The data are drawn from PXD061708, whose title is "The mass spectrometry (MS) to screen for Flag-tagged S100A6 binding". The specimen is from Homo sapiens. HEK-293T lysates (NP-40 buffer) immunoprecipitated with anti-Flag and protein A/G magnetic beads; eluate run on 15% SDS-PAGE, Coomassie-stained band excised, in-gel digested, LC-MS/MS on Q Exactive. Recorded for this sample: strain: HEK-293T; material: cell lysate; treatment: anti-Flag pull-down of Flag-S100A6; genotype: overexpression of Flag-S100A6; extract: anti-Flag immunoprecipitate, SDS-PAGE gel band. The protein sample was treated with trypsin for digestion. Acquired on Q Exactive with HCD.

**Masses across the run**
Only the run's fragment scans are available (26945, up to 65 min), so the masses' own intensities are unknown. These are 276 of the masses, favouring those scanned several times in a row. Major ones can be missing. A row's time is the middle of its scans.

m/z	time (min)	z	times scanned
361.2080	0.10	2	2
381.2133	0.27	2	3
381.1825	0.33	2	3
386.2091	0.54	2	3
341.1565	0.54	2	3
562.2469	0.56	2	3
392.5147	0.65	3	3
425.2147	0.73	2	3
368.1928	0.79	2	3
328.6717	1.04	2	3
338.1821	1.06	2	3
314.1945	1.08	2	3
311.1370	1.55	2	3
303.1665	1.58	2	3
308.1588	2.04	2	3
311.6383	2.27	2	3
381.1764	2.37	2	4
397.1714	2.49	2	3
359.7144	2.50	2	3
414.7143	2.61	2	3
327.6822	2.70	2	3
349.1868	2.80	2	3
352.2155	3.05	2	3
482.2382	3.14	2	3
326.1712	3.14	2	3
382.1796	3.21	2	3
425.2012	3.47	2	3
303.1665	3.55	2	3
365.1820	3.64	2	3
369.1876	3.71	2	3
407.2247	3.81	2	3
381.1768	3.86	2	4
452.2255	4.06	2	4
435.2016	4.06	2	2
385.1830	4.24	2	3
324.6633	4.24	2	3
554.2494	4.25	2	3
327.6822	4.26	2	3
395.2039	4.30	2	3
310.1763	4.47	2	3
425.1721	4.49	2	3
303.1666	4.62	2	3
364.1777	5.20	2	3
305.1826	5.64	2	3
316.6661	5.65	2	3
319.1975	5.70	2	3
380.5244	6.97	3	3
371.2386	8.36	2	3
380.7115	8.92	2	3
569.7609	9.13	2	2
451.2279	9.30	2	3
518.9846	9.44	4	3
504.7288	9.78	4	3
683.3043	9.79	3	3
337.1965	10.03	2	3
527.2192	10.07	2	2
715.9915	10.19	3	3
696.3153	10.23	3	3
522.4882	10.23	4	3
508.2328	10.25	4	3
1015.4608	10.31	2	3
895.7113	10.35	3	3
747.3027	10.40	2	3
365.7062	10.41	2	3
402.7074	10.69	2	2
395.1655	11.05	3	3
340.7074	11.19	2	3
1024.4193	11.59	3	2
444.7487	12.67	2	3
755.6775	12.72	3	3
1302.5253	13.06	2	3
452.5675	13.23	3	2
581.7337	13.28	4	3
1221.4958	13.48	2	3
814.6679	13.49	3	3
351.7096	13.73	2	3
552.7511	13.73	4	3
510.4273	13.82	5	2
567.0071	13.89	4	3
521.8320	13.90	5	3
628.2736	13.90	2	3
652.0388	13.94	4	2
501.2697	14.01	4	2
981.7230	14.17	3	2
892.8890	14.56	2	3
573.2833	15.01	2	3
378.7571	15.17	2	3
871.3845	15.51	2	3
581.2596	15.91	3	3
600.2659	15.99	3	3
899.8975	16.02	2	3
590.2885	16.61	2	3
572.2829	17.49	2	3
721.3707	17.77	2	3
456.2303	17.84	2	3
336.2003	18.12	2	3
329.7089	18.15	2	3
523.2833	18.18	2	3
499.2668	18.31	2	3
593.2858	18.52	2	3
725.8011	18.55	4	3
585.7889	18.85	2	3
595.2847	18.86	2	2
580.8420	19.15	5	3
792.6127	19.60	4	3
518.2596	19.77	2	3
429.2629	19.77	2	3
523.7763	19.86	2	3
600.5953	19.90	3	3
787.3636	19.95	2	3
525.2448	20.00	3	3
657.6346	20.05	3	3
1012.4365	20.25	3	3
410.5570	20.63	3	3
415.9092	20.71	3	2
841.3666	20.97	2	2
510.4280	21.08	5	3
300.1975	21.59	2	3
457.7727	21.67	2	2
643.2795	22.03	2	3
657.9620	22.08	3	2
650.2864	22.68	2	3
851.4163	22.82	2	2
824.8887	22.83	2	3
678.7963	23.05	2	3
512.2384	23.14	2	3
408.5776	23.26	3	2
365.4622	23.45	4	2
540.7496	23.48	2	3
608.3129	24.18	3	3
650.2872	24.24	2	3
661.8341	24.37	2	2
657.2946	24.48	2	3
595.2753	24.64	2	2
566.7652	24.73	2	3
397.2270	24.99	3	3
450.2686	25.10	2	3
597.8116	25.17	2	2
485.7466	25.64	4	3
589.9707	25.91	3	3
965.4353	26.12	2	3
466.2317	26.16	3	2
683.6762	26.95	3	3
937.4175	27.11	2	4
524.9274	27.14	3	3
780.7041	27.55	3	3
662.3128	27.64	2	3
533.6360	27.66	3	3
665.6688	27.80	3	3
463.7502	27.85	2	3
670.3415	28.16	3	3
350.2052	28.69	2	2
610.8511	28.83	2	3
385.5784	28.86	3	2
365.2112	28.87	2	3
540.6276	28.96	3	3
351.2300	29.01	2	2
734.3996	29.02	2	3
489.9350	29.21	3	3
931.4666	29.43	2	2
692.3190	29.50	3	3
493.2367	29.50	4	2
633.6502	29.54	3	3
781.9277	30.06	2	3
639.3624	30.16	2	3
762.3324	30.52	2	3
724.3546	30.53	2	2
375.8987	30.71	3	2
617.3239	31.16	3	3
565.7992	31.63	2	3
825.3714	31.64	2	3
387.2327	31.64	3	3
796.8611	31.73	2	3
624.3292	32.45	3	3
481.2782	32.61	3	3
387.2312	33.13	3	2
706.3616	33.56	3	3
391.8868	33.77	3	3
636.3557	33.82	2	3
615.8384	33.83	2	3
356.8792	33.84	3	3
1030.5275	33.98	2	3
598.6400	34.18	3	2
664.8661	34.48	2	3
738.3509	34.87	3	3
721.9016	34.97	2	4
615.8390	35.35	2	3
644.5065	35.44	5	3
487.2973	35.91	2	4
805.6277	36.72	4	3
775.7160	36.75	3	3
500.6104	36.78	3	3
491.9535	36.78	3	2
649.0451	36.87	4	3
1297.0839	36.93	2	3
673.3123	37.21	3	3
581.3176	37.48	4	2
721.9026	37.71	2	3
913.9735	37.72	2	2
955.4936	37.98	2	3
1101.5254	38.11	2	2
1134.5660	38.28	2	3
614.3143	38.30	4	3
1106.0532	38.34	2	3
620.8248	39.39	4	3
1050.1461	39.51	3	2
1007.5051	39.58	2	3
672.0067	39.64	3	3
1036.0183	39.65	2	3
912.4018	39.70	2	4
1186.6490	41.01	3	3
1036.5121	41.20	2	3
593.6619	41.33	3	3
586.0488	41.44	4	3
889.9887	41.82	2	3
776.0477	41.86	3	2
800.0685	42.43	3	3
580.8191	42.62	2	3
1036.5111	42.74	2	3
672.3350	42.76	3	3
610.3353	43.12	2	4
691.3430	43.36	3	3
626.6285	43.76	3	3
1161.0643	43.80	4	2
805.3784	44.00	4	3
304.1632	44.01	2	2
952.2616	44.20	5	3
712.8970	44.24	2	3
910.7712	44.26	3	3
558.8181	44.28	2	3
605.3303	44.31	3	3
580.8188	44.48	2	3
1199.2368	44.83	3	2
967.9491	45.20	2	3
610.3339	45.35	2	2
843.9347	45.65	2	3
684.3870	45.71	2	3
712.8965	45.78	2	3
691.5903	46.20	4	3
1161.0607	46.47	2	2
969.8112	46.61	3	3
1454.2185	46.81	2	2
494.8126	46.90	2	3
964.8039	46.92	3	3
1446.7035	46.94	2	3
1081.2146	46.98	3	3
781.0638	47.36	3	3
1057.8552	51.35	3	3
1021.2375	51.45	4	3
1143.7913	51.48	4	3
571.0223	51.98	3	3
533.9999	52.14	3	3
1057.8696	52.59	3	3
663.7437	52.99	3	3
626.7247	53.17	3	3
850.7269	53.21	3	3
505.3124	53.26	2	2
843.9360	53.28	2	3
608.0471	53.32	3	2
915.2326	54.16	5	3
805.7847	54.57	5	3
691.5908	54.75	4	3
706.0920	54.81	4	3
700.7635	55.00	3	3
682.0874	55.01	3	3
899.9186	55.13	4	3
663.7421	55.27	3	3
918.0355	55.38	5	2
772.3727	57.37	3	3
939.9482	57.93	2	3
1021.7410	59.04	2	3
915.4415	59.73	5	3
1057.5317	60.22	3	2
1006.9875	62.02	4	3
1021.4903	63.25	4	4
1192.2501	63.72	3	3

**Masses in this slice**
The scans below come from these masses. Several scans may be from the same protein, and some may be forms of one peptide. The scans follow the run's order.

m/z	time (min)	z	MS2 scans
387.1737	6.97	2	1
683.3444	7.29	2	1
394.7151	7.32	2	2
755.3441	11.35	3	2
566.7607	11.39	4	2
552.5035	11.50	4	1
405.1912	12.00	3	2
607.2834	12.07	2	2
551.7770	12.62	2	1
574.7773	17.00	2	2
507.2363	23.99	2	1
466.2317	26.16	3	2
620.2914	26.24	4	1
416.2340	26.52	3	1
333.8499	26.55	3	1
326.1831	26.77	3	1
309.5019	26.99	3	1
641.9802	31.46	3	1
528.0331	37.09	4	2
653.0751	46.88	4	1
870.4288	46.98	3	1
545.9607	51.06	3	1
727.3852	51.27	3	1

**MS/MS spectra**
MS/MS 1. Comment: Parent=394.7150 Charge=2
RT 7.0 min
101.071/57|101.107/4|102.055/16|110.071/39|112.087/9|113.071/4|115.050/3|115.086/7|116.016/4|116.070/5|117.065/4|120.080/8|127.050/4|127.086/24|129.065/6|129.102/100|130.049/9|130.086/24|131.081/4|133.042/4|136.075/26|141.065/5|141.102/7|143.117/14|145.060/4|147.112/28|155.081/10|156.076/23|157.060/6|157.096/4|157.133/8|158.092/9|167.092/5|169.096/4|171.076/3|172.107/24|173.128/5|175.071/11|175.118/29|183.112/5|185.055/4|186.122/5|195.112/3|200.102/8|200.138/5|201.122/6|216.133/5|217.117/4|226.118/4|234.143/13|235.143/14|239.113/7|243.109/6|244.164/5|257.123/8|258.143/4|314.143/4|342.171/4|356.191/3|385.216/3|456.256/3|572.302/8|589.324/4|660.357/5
Annotated peaks: y1 = 147.11; y2 = 234.14; y5 = 589.32; y6 = 660.36; b1 = 129.07; b2 = 200.10; y1-H2O = 129.10; y1-NH3 = 130.09; y2-H2O = 216.13; y2-NH3 = 217.12; y5-NH3 = 572.30; a1 = 101.07; a2 = 172.11; internal AQN = 314.14; internal QNI = 356.19; imm. K = 101.11
Putative peptide: [+57.0215]-AAQNISK, probability 85%

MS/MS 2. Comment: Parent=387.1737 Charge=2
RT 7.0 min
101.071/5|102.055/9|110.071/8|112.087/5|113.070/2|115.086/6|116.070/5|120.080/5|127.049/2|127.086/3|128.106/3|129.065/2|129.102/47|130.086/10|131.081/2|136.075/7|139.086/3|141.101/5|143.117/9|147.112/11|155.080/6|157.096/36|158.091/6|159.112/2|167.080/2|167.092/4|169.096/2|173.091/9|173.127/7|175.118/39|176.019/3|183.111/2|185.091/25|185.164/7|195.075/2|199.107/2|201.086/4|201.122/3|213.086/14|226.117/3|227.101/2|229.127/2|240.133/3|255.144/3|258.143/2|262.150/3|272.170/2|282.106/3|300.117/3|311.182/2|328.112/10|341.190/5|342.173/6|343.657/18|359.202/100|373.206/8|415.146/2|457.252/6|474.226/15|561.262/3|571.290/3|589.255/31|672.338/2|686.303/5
Annotated peaks: y1 = 175.12; y2 = 262.15; y3 = 359.20; y4 = 474.23; y5 = 589.26; y6 = 686.30; y6 2+ = 343.66; b2 = 185.09; b3 = 300.12; b4 = 415.15; y1-NH3 = 158.09; y3-H2O = 341.19; y3-NH3 = 342.17; b2-H2O = 167.08; b3-H2O = 282.11; a2 = 157.10; internal PD = 213.09; internal PDD = 328.11; imm. R-NH3 = 112.09
Putative peptide: SPDDPSR, probability 99%

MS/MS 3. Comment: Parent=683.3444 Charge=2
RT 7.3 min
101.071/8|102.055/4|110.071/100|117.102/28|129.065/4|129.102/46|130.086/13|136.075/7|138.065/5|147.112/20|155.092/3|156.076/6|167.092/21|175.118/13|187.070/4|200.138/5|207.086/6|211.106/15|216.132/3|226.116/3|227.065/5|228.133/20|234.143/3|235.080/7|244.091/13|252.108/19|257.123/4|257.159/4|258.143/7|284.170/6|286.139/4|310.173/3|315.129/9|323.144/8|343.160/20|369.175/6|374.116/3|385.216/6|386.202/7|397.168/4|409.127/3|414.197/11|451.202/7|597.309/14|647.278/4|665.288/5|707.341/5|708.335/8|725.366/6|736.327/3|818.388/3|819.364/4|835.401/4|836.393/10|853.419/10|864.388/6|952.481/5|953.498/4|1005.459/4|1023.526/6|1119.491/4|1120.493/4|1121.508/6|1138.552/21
Annotated peaks: y1 = 147.11; y4 = 597.31; y5 = 725.37; y6 = 853.42; y7 = 952.48; y8 = 1023.53; y9 = 1138.55; b2 = 228.13; b3 = 343.16; b4 = 414.20; y1-H2O = 129.10; y1-NH3 = 130.09; y2-H2O = 257.16; y2-NH3 = 258.14; y3-H2O = 385.22; y3-NH3 = 386.20; y5-NH3 = 708.34; y6-NH3 = 836.39; b2-NH3 = 211.11; b4-NH3 = 397.17; a2 = 200.14; internal DA = 187.07; internal QD = 244.09; internal QQ = 257.12; internal DAV = 286.14; internal QDA = 315.13; internal QH[+57.0215] = 323.14; internal QQH[+57.0215] = 451.20; imm. Q = 101.07; imm. H = 110.07
Putative peptide: VQDAVQQH[+57.0215]QQK, probability 75%

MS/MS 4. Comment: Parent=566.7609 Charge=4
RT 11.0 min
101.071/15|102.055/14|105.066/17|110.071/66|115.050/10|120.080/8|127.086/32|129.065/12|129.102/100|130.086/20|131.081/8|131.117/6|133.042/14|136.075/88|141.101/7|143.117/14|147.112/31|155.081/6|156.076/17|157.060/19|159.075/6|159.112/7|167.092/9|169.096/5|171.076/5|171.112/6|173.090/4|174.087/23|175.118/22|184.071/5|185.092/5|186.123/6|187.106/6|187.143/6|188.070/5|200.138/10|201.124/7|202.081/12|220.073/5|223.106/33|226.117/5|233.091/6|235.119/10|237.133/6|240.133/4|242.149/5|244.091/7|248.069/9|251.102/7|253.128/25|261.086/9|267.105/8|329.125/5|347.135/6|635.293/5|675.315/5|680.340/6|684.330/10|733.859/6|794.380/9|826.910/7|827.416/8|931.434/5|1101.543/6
Annotated peaks: y1 = 147.11; y5 = 680.34; y6 = 794.38; y7 = 931.43; y9 = 1101.54; y11 2+ = 684.33; y12 2+ = 733.86; y14 2+ = 826.91; b2 = 202.08; y1-H2O = 129.10; y1-NH3 = 130.09; y11-H2O 2+ = 675.32; b2-H2O = 184.07; b3-H2O = 347.14; a2 = 174.09; imm. E = 102.06; imm. H = 110.07; imm. C(cam) = 133.04; imm. Y = 136.08; y14 2+ iso1 = 827.42
Putative peptide: NSYSC[+57.0215]SVVHEGLHNHH[+57.0215]TTK, probability 35%; or NSYSC[+57.0215]SVVHEGLHNH[+57.0215]HTTK, probability 35%
Same sequence; the site is what is uncertain.

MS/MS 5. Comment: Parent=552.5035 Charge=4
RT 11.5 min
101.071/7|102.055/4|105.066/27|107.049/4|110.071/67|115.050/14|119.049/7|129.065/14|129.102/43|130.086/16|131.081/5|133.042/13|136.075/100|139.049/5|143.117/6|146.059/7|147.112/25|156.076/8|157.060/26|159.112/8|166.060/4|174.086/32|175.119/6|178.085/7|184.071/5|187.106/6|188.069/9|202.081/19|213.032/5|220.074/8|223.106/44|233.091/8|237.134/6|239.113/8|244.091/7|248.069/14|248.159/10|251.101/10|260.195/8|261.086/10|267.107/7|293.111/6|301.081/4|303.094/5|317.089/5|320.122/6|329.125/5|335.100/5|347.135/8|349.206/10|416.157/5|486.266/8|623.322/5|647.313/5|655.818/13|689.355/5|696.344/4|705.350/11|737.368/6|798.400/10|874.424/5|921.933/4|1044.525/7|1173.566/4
Annotated peaks: y1 = 147.11; y2 = 248.16; y3 = 349.21; y4 = 486.27; y5 = 623.32; y6 = 737.37; y7 = 874.42; y9 = 1044.53; y10 = 1173.57; y11 2+ = 655.82; y12 2+ = 705.35; y14 2+ = 798.40; y16 2+ = 921.93; b2 = 202.08; y1-H2O = 129.10; y1-NH3 = 130.09; y12-H2O 2+ = 696.34; b2-H2O = 184.07; b3-H2O = 347.14; a2 = 174.09; internal SV-CO = 159.11; internal SV = 187.11; internal SC[+57.0215]-CO = 220.07; internal SY-CO = 223.11; internal SY-H2O = 233.09; internal VH = 237.13; internal HT = 239.11; internal SC[+57.0215] = 248.07; internal SY = 251.10; internal HE = 267.11; internal SC[+57.0215]S-H2O = 317.09; internal SC[+57.0215]S = 335.10; imm. E = 102.06; imm. H = 110.07; imm. C(cam) = 133.04; imm. Y = 136.08
Putative peptide: NSYSC[+57.0215]SVVHEGLHNHHTTK, probability 99%

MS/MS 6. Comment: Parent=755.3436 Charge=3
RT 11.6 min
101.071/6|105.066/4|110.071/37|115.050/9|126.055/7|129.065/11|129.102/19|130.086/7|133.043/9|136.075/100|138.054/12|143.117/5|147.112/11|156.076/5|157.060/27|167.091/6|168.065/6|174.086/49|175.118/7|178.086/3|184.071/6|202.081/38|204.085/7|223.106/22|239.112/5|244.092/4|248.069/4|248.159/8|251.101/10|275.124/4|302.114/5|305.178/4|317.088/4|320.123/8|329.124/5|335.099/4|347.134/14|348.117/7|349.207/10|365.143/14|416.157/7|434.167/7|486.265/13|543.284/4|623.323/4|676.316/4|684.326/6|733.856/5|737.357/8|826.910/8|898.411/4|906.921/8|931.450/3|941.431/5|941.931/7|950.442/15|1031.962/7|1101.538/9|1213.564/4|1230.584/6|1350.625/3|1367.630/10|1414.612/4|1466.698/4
Relative to scan 5, this peptide measures about 57.02 Da heavier. Recurring here: that scan's b2, y1, y2, y3, y4, y5 and y6. Shifted by that mass, divided by the ion's charge: scan 5's y7 to 931.45, y9 to 1101.54, y10 to 1230.58, y11 2+ to 684.33, y12 2+ to 733.86.
Annotated peaks: y1 = 147.11; y2 = 248.16; y3 = 349.21; y4 = 486.27; y5 = 623.32; y6 = 737.36; y7 = 931.45; y9 = 1101.54; y10 = 1230.58; y11 = 1367.63; y11 2+ = 684.33; y12 = 1466.70; y12 2+ = 733.86; y14 2+ = 826.91; y15 2+ = 906.92; y16 2+ = 950.44; y17 2+ = 1031.96; b2 = 202.08; b3 = 365.14; y1-H2O = 129.10; y1-NH3 = 130.09; y10-NH3 = 1213.56; y11-NH3 = 1350.63; y15-NH3 2+ = 898.41; y16-H2O 2+ = 941.43; y16-NH3 2+ = 941.93; b2-H2O = 184.07; b3-H2O = 347.13; b3-NH3 = 348.12; b4-H2O = 434.17; a2 = 174.09; internal SY-CO = 223.11; internal HT = 239.11; internal SC[+57.0215] = 248.07; internal SY = 251.10; internal HH = 275.12; internal SC[+57.0215]S-H2O = 317.09; internal SC[+57.0215]S = 335.10; imm. H = 110.07; imm. C(cam) = 133.04; imm. Y = 136.08
Putative peptide: NSYSC[+57.0215]SVVHEGLH[+57.0215]NHHTTK, probability 85%

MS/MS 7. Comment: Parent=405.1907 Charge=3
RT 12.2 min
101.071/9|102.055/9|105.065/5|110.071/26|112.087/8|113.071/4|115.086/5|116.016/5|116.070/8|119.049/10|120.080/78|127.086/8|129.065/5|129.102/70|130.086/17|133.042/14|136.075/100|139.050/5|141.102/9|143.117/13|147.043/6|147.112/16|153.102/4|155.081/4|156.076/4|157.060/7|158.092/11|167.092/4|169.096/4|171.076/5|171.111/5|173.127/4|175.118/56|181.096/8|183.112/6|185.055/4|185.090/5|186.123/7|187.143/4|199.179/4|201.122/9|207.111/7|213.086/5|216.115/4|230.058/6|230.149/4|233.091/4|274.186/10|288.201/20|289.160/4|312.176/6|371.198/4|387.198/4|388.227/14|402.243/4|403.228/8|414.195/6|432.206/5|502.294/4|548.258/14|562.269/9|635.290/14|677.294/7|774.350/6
Annotated peaks: y1 = 175.12; y2 = 274.19; y3 = 388.23; y4 = 548.26; y5 = 635.29; b2 = 230.15; b4 = 432.21; y1-NH3 = 158.09; y3-NH3 = 371.20; b4-H2O = 414.20; imm. R-NH3 = 112.09; imm. F = 120.08; imm. C(cam) = 133.04
Putative peptide: KTDSFSC[+57.0215]NVR, probability 99%

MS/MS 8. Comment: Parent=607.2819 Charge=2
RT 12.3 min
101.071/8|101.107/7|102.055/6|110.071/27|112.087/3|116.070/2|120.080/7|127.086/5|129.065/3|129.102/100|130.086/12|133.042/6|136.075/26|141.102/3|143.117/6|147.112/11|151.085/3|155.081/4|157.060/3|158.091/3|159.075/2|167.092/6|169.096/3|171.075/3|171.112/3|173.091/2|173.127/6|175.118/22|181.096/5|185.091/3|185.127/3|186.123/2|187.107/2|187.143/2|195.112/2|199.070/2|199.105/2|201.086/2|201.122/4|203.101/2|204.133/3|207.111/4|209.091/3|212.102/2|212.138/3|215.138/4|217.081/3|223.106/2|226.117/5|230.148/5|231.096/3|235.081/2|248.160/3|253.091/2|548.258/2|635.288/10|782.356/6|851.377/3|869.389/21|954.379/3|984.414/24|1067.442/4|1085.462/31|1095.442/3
Same neutral mass as scan 7, in a different charge state and at about the same time. Shared peaks include scan 7's b2, y1, y4 and y5.
Annotated peaks: y1 = 175.12; y4 = 548.26; y5 = 635.29; y6 = 782.36; y7 = 869.39; y8 = 984.41; y9 = 1085.46; b2 = 230.15; y1-NH3 = 158.09; y7-H2O = 851.38; y9-H2O = 1067.44; b2-H2O = 212.14; a1 = 101.11; imm. R-NH3 = 112.09; imm. F = 120.08; imm. C(cam) = 133.04
Putative peptide: KTDSFSC[+57.0215]NVR, probability 99%

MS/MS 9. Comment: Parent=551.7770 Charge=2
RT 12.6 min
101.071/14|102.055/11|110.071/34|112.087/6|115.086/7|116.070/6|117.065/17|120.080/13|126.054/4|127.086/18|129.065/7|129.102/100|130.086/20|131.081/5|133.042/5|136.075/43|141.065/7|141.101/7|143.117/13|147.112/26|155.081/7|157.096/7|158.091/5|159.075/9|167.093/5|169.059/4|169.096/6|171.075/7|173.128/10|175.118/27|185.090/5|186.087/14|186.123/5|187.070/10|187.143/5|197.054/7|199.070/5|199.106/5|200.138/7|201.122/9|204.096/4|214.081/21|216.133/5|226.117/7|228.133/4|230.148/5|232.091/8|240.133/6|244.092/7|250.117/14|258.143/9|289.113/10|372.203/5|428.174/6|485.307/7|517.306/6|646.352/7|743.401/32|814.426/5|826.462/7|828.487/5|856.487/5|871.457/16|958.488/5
Annotated peaks: y1 = 175.12; y4 = 517.31; y5 = 646.35; y6 = 743.40; y6 2+ = 372.20; y8 = 871.46; y9 = 958.49; b2 = 232.09; b3 = 289.11; y1-NH3 = 158.09; b2-H2O = 214.08; a1 = 117.07; a2 = 204.10; internal GAP = 226.12; imm. Q = 101.07; imm. E = 102.06; imm. R-NH3 = 112.09
Putative peptide: [+57.0215]-SSGAPETLQR, probability 85%

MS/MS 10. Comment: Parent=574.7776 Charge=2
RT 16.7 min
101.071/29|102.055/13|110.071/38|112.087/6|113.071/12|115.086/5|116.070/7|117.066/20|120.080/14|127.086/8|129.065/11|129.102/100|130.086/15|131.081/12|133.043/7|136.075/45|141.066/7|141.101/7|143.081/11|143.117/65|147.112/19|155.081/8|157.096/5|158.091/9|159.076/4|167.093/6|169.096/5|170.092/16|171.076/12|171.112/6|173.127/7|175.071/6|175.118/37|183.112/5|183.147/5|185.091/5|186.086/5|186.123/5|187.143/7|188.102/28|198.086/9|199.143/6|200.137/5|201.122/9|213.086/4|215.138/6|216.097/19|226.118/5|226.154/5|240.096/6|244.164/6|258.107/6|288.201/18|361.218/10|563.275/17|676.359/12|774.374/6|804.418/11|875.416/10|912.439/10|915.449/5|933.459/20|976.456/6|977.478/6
Annotated peaks: y1 = 175.12; y3 = 361.22; y5 = 563.28; y6 = 676.36; y7 = 804.42; y8 = 933.46; b2 = 216.10; y1-NH3 = 158.09; y8-H2O = 915.45; b2-H2O = 198.09; a1 = 117.07; a2 = 188.10; imm. Q = 101.07; imm. E = 102.06; imm. R-NH3 = 112.09
Putative peptide: [+57.0215]-SAEQISDSVR, probability 65%

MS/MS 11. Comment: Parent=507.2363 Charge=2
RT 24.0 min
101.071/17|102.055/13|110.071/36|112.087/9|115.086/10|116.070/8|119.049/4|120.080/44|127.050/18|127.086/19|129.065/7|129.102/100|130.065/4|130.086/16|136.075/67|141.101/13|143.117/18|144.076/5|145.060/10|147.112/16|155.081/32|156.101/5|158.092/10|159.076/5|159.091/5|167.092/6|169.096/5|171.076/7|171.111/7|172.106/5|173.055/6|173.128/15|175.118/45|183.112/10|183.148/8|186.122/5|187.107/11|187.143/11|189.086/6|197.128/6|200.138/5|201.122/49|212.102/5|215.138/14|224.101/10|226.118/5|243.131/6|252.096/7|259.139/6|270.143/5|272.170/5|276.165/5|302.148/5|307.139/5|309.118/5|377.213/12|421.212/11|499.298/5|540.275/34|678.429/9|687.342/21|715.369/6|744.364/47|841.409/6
Annotated peaks: y1 = 175.12; y2 = 276.17; y3 = 377.21; y4 = 540.28; y5 = 687.34; y6 = 744.36; y7 = 841.41; y7 2+ = 421.21; b2 = 173.06; y1-NH3 = 158.09; y2-NH3 = 259.14; b3-H2O = 252.10; b4-H2O = 309.12; a2 = 145.06; internal GPG = 212.10; internal PGF = 302.15; imm. R-NH3 = 112.09; imm. F = 120.08; imm. Y = 136.08
Putative peptide: DGPGFYTTR, probability 99%

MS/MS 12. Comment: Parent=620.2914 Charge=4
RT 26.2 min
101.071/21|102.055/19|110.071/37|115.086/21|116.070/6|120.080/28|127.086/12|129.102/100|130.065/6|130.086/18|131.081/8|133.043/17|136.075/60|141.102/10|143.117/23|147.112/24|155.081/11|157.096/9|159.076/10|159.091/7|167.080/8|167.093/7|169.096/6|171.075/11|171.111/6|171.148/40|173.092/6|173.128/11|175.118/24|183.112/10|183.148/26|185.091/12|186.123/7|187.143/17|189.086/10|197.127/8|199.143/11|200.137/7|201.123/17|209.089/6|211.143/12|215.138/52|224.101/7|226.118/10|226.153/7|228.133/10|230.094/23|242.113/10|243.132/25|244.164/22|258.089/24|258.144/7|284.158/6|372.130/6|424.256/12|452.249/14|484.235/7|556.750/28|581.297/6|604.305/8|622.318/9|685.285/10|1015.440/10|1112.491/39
Annotated peaks: y1 = 147.11; y7 = 1015.44; y8 = 1112.49; y8 2+ = 556.75; y10 2+ = 685.29; b2 = 243.13; b5 = 484.24; y1-H2O = 129.10; y1-NH3 = 130.09; a2 = 215.14; internal PSG-H2O = 224.10; internal PSG = 242.11; internal NPC[+57.0215] = 372.13; internal PSGPI = 452.25; imm. E = 102.06; imm. H = 110.07; imm. C(cam) = 133.04
Putative peptide: LEPSGPISTINPC[+57.0215]PPC[+57.0215]KEC[+57.0215]H[+57.0215]K, probability 30%; or LEPSGPISTINPC[+57.0215]PPC[+57.0215]KE[+57.0215]C[+57.0215]HK, probability 5%; or LEPSGPISTINPC[+57.0215]PPC[+57.0215]K[+57.0215]EC[+57.0215]HK, probability 5%
Same sequence; the site is what is uncertain.

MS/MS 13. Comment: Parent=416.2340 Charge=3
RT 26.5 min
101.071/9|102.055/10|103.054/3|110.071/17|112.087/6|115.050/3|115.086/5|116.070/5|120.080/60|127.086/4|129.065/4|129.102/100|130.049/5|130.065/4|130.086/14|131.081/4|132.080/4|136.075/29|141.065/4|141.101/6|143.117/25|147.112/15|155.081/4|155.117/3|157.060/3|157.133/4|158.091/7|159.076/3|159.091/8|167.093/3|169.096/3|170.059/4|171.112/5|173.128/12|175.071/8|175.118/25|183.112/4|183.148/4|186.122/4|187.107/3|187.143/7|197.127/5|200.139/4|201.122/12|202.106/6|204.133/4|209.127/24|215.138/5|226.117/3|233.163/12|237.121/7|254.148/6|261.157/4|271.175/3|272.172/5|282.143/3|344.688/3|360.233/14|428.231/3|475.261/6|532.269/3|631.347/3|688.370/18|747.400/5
Annotated peaks: y1 = 147.11; y2 = 204.13; y3 = 261.16; y3 2+ = 131.08; y5 2+ = 209.13; y8 2+ = 344.69; b6 = 688.37; y1-H2O = 129.10; y1-NH3 = 130.09; y2-NH3 = 187.11; b4-H2O = 428.23; imm. E = 102.06; imm. F = 120.08
Putative peptide: AFINLEAAGVGGK, probability 85%

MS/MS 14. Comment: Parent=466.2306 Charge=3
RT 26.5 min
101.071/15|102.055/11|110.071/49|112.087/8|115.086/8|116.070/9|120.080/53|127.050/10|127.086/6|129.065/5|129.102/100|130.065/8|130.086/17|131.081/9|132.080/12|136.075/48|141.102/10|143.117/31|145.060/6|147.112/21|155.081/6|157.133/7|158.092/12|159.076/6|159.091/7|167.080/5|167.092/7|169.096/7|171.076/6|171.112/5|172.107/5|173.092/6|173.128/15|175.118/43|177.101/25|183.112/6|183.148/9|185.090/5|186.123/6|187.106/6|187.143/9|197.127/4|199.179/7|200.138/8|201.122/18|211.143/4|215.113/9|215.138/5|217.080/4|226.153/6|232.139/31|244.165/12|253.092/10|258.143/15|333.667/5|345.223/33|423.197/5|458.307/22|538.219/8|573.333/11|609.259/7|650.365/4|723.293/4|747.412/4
Annotated peaks: y1 = 175.12; y2 = 232.14; y3 = 345.22; y4 = 458.31; y5 = 573.33; b3 = 423.20; b4 = 538.22; b5 = 609.26; y1-NH3 = 158.09; y2-NH3 = 215.11; a1 = 145.06; a2 = 258.14; imm. H = 110.07; imm. R-NH3 = 112.09
Putative peptide: [+57.0215]-DLHDANTDLIGR, probability 50%; or DLH[+57.0215]DANTDLIGR, probability 15%; or D[+57.0215]LHDANTDLIGR, probability 5%
Same sequence; the site is what is uncertain.

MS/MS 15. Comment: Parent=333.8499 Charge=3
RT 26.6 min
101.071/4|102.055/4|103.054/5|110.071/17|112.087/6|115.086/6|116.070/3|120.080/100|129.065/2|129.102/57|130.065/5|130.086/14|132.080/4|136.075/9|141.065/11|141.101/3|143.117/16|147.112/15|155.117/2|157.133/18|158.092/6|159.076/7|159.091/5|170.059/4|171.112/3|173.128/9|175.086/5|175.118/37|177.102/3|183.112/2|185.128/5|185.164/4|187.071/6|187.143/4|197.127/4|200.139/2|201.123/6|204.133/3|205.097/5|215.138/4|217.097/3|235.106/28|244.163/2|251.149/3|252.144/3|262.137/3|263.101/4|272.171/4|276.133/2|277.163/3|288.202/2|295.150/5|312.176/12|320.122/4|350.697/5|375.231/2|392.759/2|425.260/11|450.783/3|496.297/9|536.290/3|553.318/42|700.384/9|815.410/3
Annotated peaks: y1 = 175.12; y2 = 312.18; y3 = 425.26; y4 = 496.30; y5 = 553.32; y5 2+ = 277.16; y6 = 700.38; y6 2+ = 350.70; y7 = 815.41; b2 = 185.13; y1-NH3 = 158.09; y2-NH3 = 295.15; y5-NH3 = 536.29; a2 = 157.13; internal GA-CO = 101.07; internal GA = 129.07; internal AD-CO = 159.08; internal FG-CO = 177.10; internal AD = 187.07; internal FG = 205.10; internal DF-CO = 235.11; internal LH = 251.15; internal DF = 263.10; internal FGA = 276.13; internal DFG = 320.12; imm. H = 110.07; imm. R-NH3 = 112.09; imm. F = 120.08
Putative peptide: LADFGALHR, probability 99%

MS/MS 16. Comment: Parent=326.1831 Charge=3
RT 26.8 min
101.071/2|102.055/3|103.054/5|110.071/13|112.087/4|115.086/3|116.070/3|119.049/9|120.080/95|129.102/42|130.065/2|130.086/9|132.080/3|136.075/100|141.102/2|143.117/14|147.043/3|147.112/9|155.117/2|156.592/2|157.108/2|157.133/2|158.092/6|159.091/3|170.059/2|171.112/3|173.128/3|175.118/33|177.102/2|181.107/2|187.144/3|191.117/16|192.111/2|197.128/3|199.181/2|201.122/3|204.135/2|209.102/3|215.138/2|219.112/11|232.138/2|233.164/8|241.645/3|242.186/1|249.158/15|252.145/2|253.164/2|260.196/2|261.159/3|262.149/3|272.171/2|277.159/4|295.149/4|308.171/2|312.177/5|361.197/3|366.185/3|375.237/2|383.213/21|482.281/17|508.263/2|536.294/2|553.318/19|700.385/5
Annotated peaks: y1 = 175.12; y2 = 312.18; y2 2+ = 156.59; y3 = 383.21; y3 2+ = 192.11; y4 = 482.28; y4 2+ = 241.65; y5 = 553.32; y6 = 700.39; y1-H2O = 157.11; y1-NH3 = 158.09; y2-NH3 = 295.15; y3-NH3 = 366.19; y5-NH3 = 536.29; a2 = 249.16; internal AV-CO = 143.12; internal AV = 171.11; internal AH-CO = 181.11; internal FA-CO = 191.12; internal AH = 209.10; internal FA = 219.11; internal IF-CO = 233.16; internal IF = 261.16; internal VAH = 308.17; imm. H = 110.07; imm. R-NH3 = 112.09; imm. F = 120.08; imm. Y = 136.08
Putative peptide: YIFAVAHR, probability 99%

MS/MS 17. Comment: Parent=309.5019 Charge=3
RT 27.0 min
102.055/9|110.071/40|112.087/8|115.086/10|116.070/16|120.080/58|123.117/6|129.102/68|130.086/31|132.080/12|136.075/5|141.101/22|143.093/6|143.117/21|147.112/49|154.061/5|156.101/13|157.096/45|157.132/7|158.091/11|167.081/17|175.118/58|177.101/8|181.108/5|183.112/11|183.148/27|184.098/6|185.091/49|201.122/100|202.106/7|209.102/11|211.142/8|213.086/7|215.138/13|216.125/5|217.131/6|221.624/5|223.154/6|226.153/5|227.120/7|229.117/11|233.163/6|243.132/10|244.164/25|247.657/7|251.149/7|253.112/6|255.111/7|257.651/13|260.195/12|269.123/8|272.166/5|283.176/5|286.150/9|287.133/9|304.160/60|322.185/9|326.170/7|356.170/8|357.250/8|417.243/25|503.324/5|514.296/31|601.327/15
Annotated peaks: y1 = 175.12; y2 = 304.16; y3 = 417.24; y4 = 514.30; y4 2+ = 257.65; y5 = 601.33; b2 = 229.12; b3 = 326.17; y1-NH3 = 158.09; y2-H2O = 286.15; y2-NH3 = 287.13; a2 = 201.12; imm. E = 102.06; imm. R-NH3 = 112.09
Putative peptide: DLPSPIER, probability 99%

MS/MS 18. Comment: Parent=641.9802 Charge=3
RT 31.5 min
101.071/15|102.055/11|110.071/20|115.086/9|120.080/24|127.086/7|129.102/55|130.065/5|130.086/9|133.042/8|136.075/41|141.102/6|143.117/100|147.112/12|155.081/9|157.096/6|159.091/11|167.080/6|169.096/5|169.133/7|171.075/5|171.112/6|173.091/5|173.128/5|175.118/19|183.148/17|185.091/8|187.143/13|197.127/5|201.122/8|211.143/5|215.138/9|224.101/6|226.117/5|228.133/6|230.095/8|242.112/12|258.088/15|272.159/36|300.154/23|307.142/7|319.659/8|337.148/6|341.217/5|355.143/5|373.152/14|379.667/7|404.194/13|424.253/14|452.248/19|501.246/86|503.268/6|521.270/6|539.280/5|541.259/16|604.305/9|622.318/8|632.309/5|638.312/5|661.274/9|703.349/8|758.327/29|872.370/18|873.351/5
Annotated peaks: y1 = 147.11; y2 = 307.14; y3 = 404.19; y4 = 501.25; y5 = 661.27; y6 = 758.33; y6 2+ = 379.67; y7 = 872.37; b1 = 171.11; b2 = 300.15; b5 = 541.26; b6 = 638.31; y1-H2O = 129.10; y1-NH3 = 130.09; a1 = 143.12; a2 = 272.16; internal GP-CO = 127.09; internal GP = 155.08; internal PS-CO = 157.10; internal PS-H2O = 167.08; internal IS-CO = 173.13; internal PI-CO = 183.15; internal PS = 185.09; internal TI-CO = 187.14; internal TI-H2O = 197.13; internal IS = 201.12; internal PI = 211.14; internal TI = 215.14; internal PSG-H2O = 224.10; internal IN = 228.13; internal PC[+57.0215]-CO = 230.10; internal PSG = 242.11; internal PC[+57.0215] = 258.09; internal PC[+57.0215]P = 355.14; internal PSGPI = 452.25; internal PSGPIS = 539.28; imm. E = 102.06; imm. C(cam) = 133.04
Putative peptide: [+57.0215]-LEPSGPISTINPC[+57.0215]PPC[+57.0215]K, probability 90%

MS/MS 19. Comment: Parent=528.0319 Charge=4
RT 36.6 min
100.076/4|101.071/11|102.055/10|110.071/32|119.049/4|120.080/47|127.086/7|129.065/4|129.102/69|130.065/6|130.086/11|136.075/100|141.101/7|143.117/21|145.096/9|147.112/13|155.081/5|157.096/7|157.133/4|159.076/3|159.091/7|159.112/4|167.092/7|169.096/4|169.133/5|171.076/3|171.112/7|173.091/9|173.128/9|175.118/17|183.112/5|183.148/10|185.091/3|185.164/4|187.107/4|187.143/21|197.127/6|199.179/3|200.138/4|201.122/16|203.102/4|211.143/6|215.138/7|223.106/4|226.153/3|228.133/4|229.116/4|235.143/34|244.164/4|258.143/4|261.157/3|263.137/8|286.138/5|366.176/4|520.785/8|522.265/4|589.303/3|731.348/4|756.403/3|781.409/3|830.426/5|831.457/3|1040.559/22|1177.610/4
Annotated peaks: y1 = 175.12; y5 = 731.35; y5 2+ = 366.18; y6 = 830.43; y8 = 1040.56; y8 2+ = 520.79; y9 = 1177.61; y9 2+ = 589.30; y13 2+ = 781.41; b2 = 263.14; a2 = 235.14; internal GV-CO = 129.10; internal VA-CO = 143.12; internal AT-CO = 145.10; internal AT-H2O = 155.08; internal GV = 157.10; internal VA = 171.11; internal AT = 173.09; internal PL-CO = 183.15; internal TL-CO = 187.14; internal TL-H2O = 197.13; internal VE-CO = 201.12; internal PL = 211.14; internal TL = 215.14; internal VE = 229.12; internal GVE = 286.14; imm. E = 102.06; imm. H = 110.07; imm. F = 120.08; imm. Y = 136.08
Putative peptide: YVATLGVEVHPLVFH[+57.0215]TNR, probability 35%

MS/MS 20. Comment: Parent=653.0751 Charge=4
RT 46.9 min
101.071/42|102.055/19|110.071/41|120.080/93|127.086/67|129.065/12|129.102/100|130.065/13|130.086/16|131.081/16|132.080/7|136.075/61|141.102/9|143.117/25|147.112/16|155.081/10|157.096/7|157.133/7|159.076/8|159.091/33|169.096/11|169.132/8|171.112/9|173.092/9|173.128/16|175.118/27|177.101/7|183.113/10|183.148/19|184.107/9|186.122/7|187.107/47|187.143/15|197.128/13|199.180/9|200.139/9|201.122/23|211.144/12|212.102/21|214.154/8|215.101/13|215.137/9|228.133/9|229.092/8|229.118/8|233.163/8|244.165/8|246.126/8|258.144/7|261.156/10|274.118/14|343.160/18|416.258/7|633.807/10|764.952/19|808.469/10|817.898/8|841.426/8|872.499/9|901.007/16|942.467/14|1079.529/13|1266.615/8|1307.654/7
Annotated peaks: y1 = 175.12; y7 = 841.43; y8 = 942.47; y9 = 1079.53; y11 = 1307.65; y14 2+ = 817.90; b2 = 215.10; b3 = 343.16; a2 = 187.11; imm. Q = 101.07; imm. E = 102.06; imm. H = 110.07; imm. F = 120.08; imm. W = 159.09
Putative peptide: DVQISWFVNNVEVHTAQTQTHR, probability 90%

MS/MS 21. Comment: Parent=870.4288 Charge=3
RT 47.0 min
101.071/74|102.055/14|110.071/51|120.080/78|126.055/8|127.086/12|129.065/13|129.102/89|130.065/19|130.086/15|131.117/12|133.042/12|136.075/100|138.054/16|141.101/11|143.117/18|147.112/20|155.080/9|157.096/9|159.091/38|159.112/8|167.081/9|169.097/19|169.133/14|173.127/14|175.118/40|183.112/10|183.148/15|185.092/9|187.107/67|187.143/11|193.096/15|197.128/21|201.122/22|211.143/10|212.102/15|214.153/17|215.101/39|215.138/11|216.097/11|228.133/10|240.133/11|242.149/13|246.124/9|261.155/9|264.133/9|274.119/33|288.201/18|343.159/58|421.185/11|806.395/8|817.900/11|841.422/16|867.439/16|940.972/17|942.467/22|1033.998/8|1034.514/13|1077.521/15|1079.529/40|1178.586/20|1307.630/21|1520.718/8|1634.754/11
Same neutral mass as scan 20, at another charge and at about the same time. The peaks in common include that scan's b2, b3, y1, y7, y8, y9, y11 and y14 2+.
Annotated peaks: y1 = 175.12; y7 = 841.42; y8 = 942.47; y9 = 1079.53; y10 = 1178.59; y11 = 1307.63; y14 2+ = 817.90; y15 2+ = 867.44; y16 2+ = 940.97; y17 2+ = 1034.00; y18 2+ = 1077.52; b2 = 215.10; b3 = 343.16; a2 = 187.11; internal SWF = 421.19; imm. Q = 101.07; imm. E = 102.06; imm. H = 110.07; imm. F = 120.08; imm. W = 159.09
Putative peptide: DVQISWFVNNVEVHTAQTQTHR, probability 99%

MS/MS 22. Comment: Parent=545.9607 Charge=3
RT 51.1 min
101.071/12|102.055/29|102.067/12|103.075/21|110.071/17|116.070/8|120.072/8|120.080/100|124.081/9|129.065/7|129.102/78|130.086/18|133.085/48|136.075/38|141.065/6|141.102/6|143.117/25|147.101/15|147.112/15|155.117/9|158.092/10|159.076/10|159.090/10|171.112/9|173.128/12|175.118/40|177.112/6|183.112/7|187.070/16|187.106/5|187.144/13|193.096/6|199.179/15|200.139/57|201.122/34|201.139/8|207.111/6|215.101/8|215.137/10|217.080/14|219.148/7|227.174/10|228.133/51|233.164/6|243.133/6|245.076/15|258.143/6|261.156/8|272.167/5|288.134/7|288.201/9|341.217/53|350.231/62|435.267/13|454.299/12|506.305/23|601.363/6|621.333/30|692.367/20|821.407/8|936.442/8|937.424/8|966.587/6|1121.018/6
Annotated peaks: y1 = 175.12; y2 = 288.20; y3 = 435.27; y4 = 506.31; y5 = 621.33; y6 = 692.37; y7 = 821.41; y8 = 936.44; b2 = 228.13; b3 = 341.22; b4 = 454.30; b5 = 601.36; y1-NH3 = 158.09; a2 = 200.14; imm. E = 102.06; imm. F = 120.08; a2 iso1 = 201.14
Putative peptide: [+57.0215]-GLLLFVDEADAFLR, probability 75%

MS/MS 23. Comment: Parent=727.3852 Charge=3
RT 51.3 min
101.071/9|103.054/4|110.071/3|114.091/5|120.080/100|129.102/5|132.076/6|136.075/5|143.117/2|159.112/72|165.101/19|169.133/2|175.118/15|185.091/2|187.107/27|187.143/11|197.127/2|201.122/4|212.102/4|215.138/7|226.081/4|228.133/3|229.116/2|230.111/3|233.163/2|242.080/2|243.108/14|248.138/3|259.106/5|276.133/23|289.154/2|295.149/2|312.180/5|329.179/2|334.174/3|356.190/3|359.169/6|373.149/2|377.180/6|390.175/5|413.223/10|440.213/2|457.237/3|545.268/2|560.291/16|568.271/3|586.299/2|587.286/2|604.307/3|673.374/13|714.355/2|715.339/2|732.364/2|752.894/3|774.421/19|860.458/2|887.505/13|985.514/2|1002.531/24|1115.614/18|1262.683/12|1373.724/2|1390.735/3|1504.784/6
Annotated peaks: y1 = 175.12; y2 = 312.18; y3 = 413.22; y4 = 560.29; y5 = 673.37; y6 = 774.42; y7 = 887.51; y8 = 1002.53; y9 = 1115.61; y10 = 1262.68; y11 = 1390.74; y12 = 1504.78; y12 2+ = 752.89; b2 = 187.11; b3 = 334.17; y2-NH3 = 295.15; y11-NH3 = 1373.72; b5-H2O = 545.27; a2 = 159.11; internal TI-CO = 187.14; internal TI-H2O = 197.13; internal LD-CO = 201.12; internal QT-H2O = 212.10; internal TI = 215.14; internal IN = 228.13; internal LD = 229.12; internal QT = 230.11; internal NQ = 243.11; internal FQ-CO = 248.14; internal FQ = 276.13; internal TIN = 329.18; internal INQ = 356.19; internal FQT-H2O = 359.17; internal FQT = 377.18; internal NQF = 390.18; internal QTIN = 457.24; imm. Q = 101.07; imm. H = 110.07; imm. F = 120.08
Putative peptide: SVFQTINQFLDLTLFTHR, probability 99%

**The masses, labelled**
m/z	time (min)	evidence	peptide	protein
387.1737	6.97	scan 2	SPDDPSR	ENO1
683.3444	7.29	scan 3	VQDAVQQH[+57.0215]QQK (uncertain)	ATAD3A, if the peptide is right
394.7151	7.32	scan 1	[+57.0215]-AAQNISK	PHB2
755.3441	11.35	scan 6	NSYSC[+57.0215]SVVHEGLH[+57.0215]NHHTTK	-
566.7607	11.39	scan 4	NSYSC[+57.0215]SVVHEGLHNHH[+57.0215]TTK (only a guess)	-
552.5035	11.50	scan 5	NSYSC[+57.0215]SVVHEGLHNHHTTK	-
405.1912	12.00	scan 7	KTDSFSC[+57.0215]NVR	-
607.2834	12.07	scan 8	KTDSFSC[+57.0215]NVR	-
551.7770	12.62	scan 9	[+57.0215]-SSGAPETLQR	TARS2
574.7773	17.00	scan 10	[+57.0215]-SAEQISDSVR (uncertain)	SCO2, if the peptide is right
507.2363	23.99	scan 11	DGPGFYTTR	HADHA
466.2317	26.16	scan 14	[+57.0215]-DLHDANTDLIGR (uncertain)	SLC16A1, if the peptide is right
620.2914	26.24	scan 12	LEPSGPISTINPC[+57.0215]PPC[+57.0215]KEC[+57.0215]H[+57.0215]K (only a guess)	-
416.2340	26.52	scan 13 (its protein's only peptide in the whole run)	AFINLEAAGVGGK	ERMP1 (rests on one peptide)
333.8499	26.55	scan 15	LADFGALHR	TARS2
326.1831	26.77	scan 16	YIFAVAHR	NDUFA9
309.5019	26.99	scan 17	DLPSPIER	-
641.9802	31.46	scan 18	[+57.0215]-LEPSGPISTINPC[+57.0215]PPC[+57.0215]K	-
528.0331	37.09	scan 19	YVATLGVEVHPLVFH[+57.0215]TNR (only a guess)	RAN, if the peptide is right
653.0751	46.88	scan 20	DVQISWFVNNVEVHTAQTQTHR	-
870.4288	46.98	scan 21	DVQISWFVNNVEVHTAQTQTHR	-
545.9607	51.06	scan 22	[+57.0215]-GLLLFVDEADAFLR (uncertain)	ATAD3A (or a close relative), if the peptide is right
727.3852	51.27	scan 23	SVFQTINQFLDLTLFTHR	SLC16A1

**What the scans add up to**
- Scans 9 and 15: 2 peptides of Threonine--tRNA ligase, mitochondrial (TARS2, Q9BW92). These scans cover residues 266-275 and 430-438 of its 718 residues.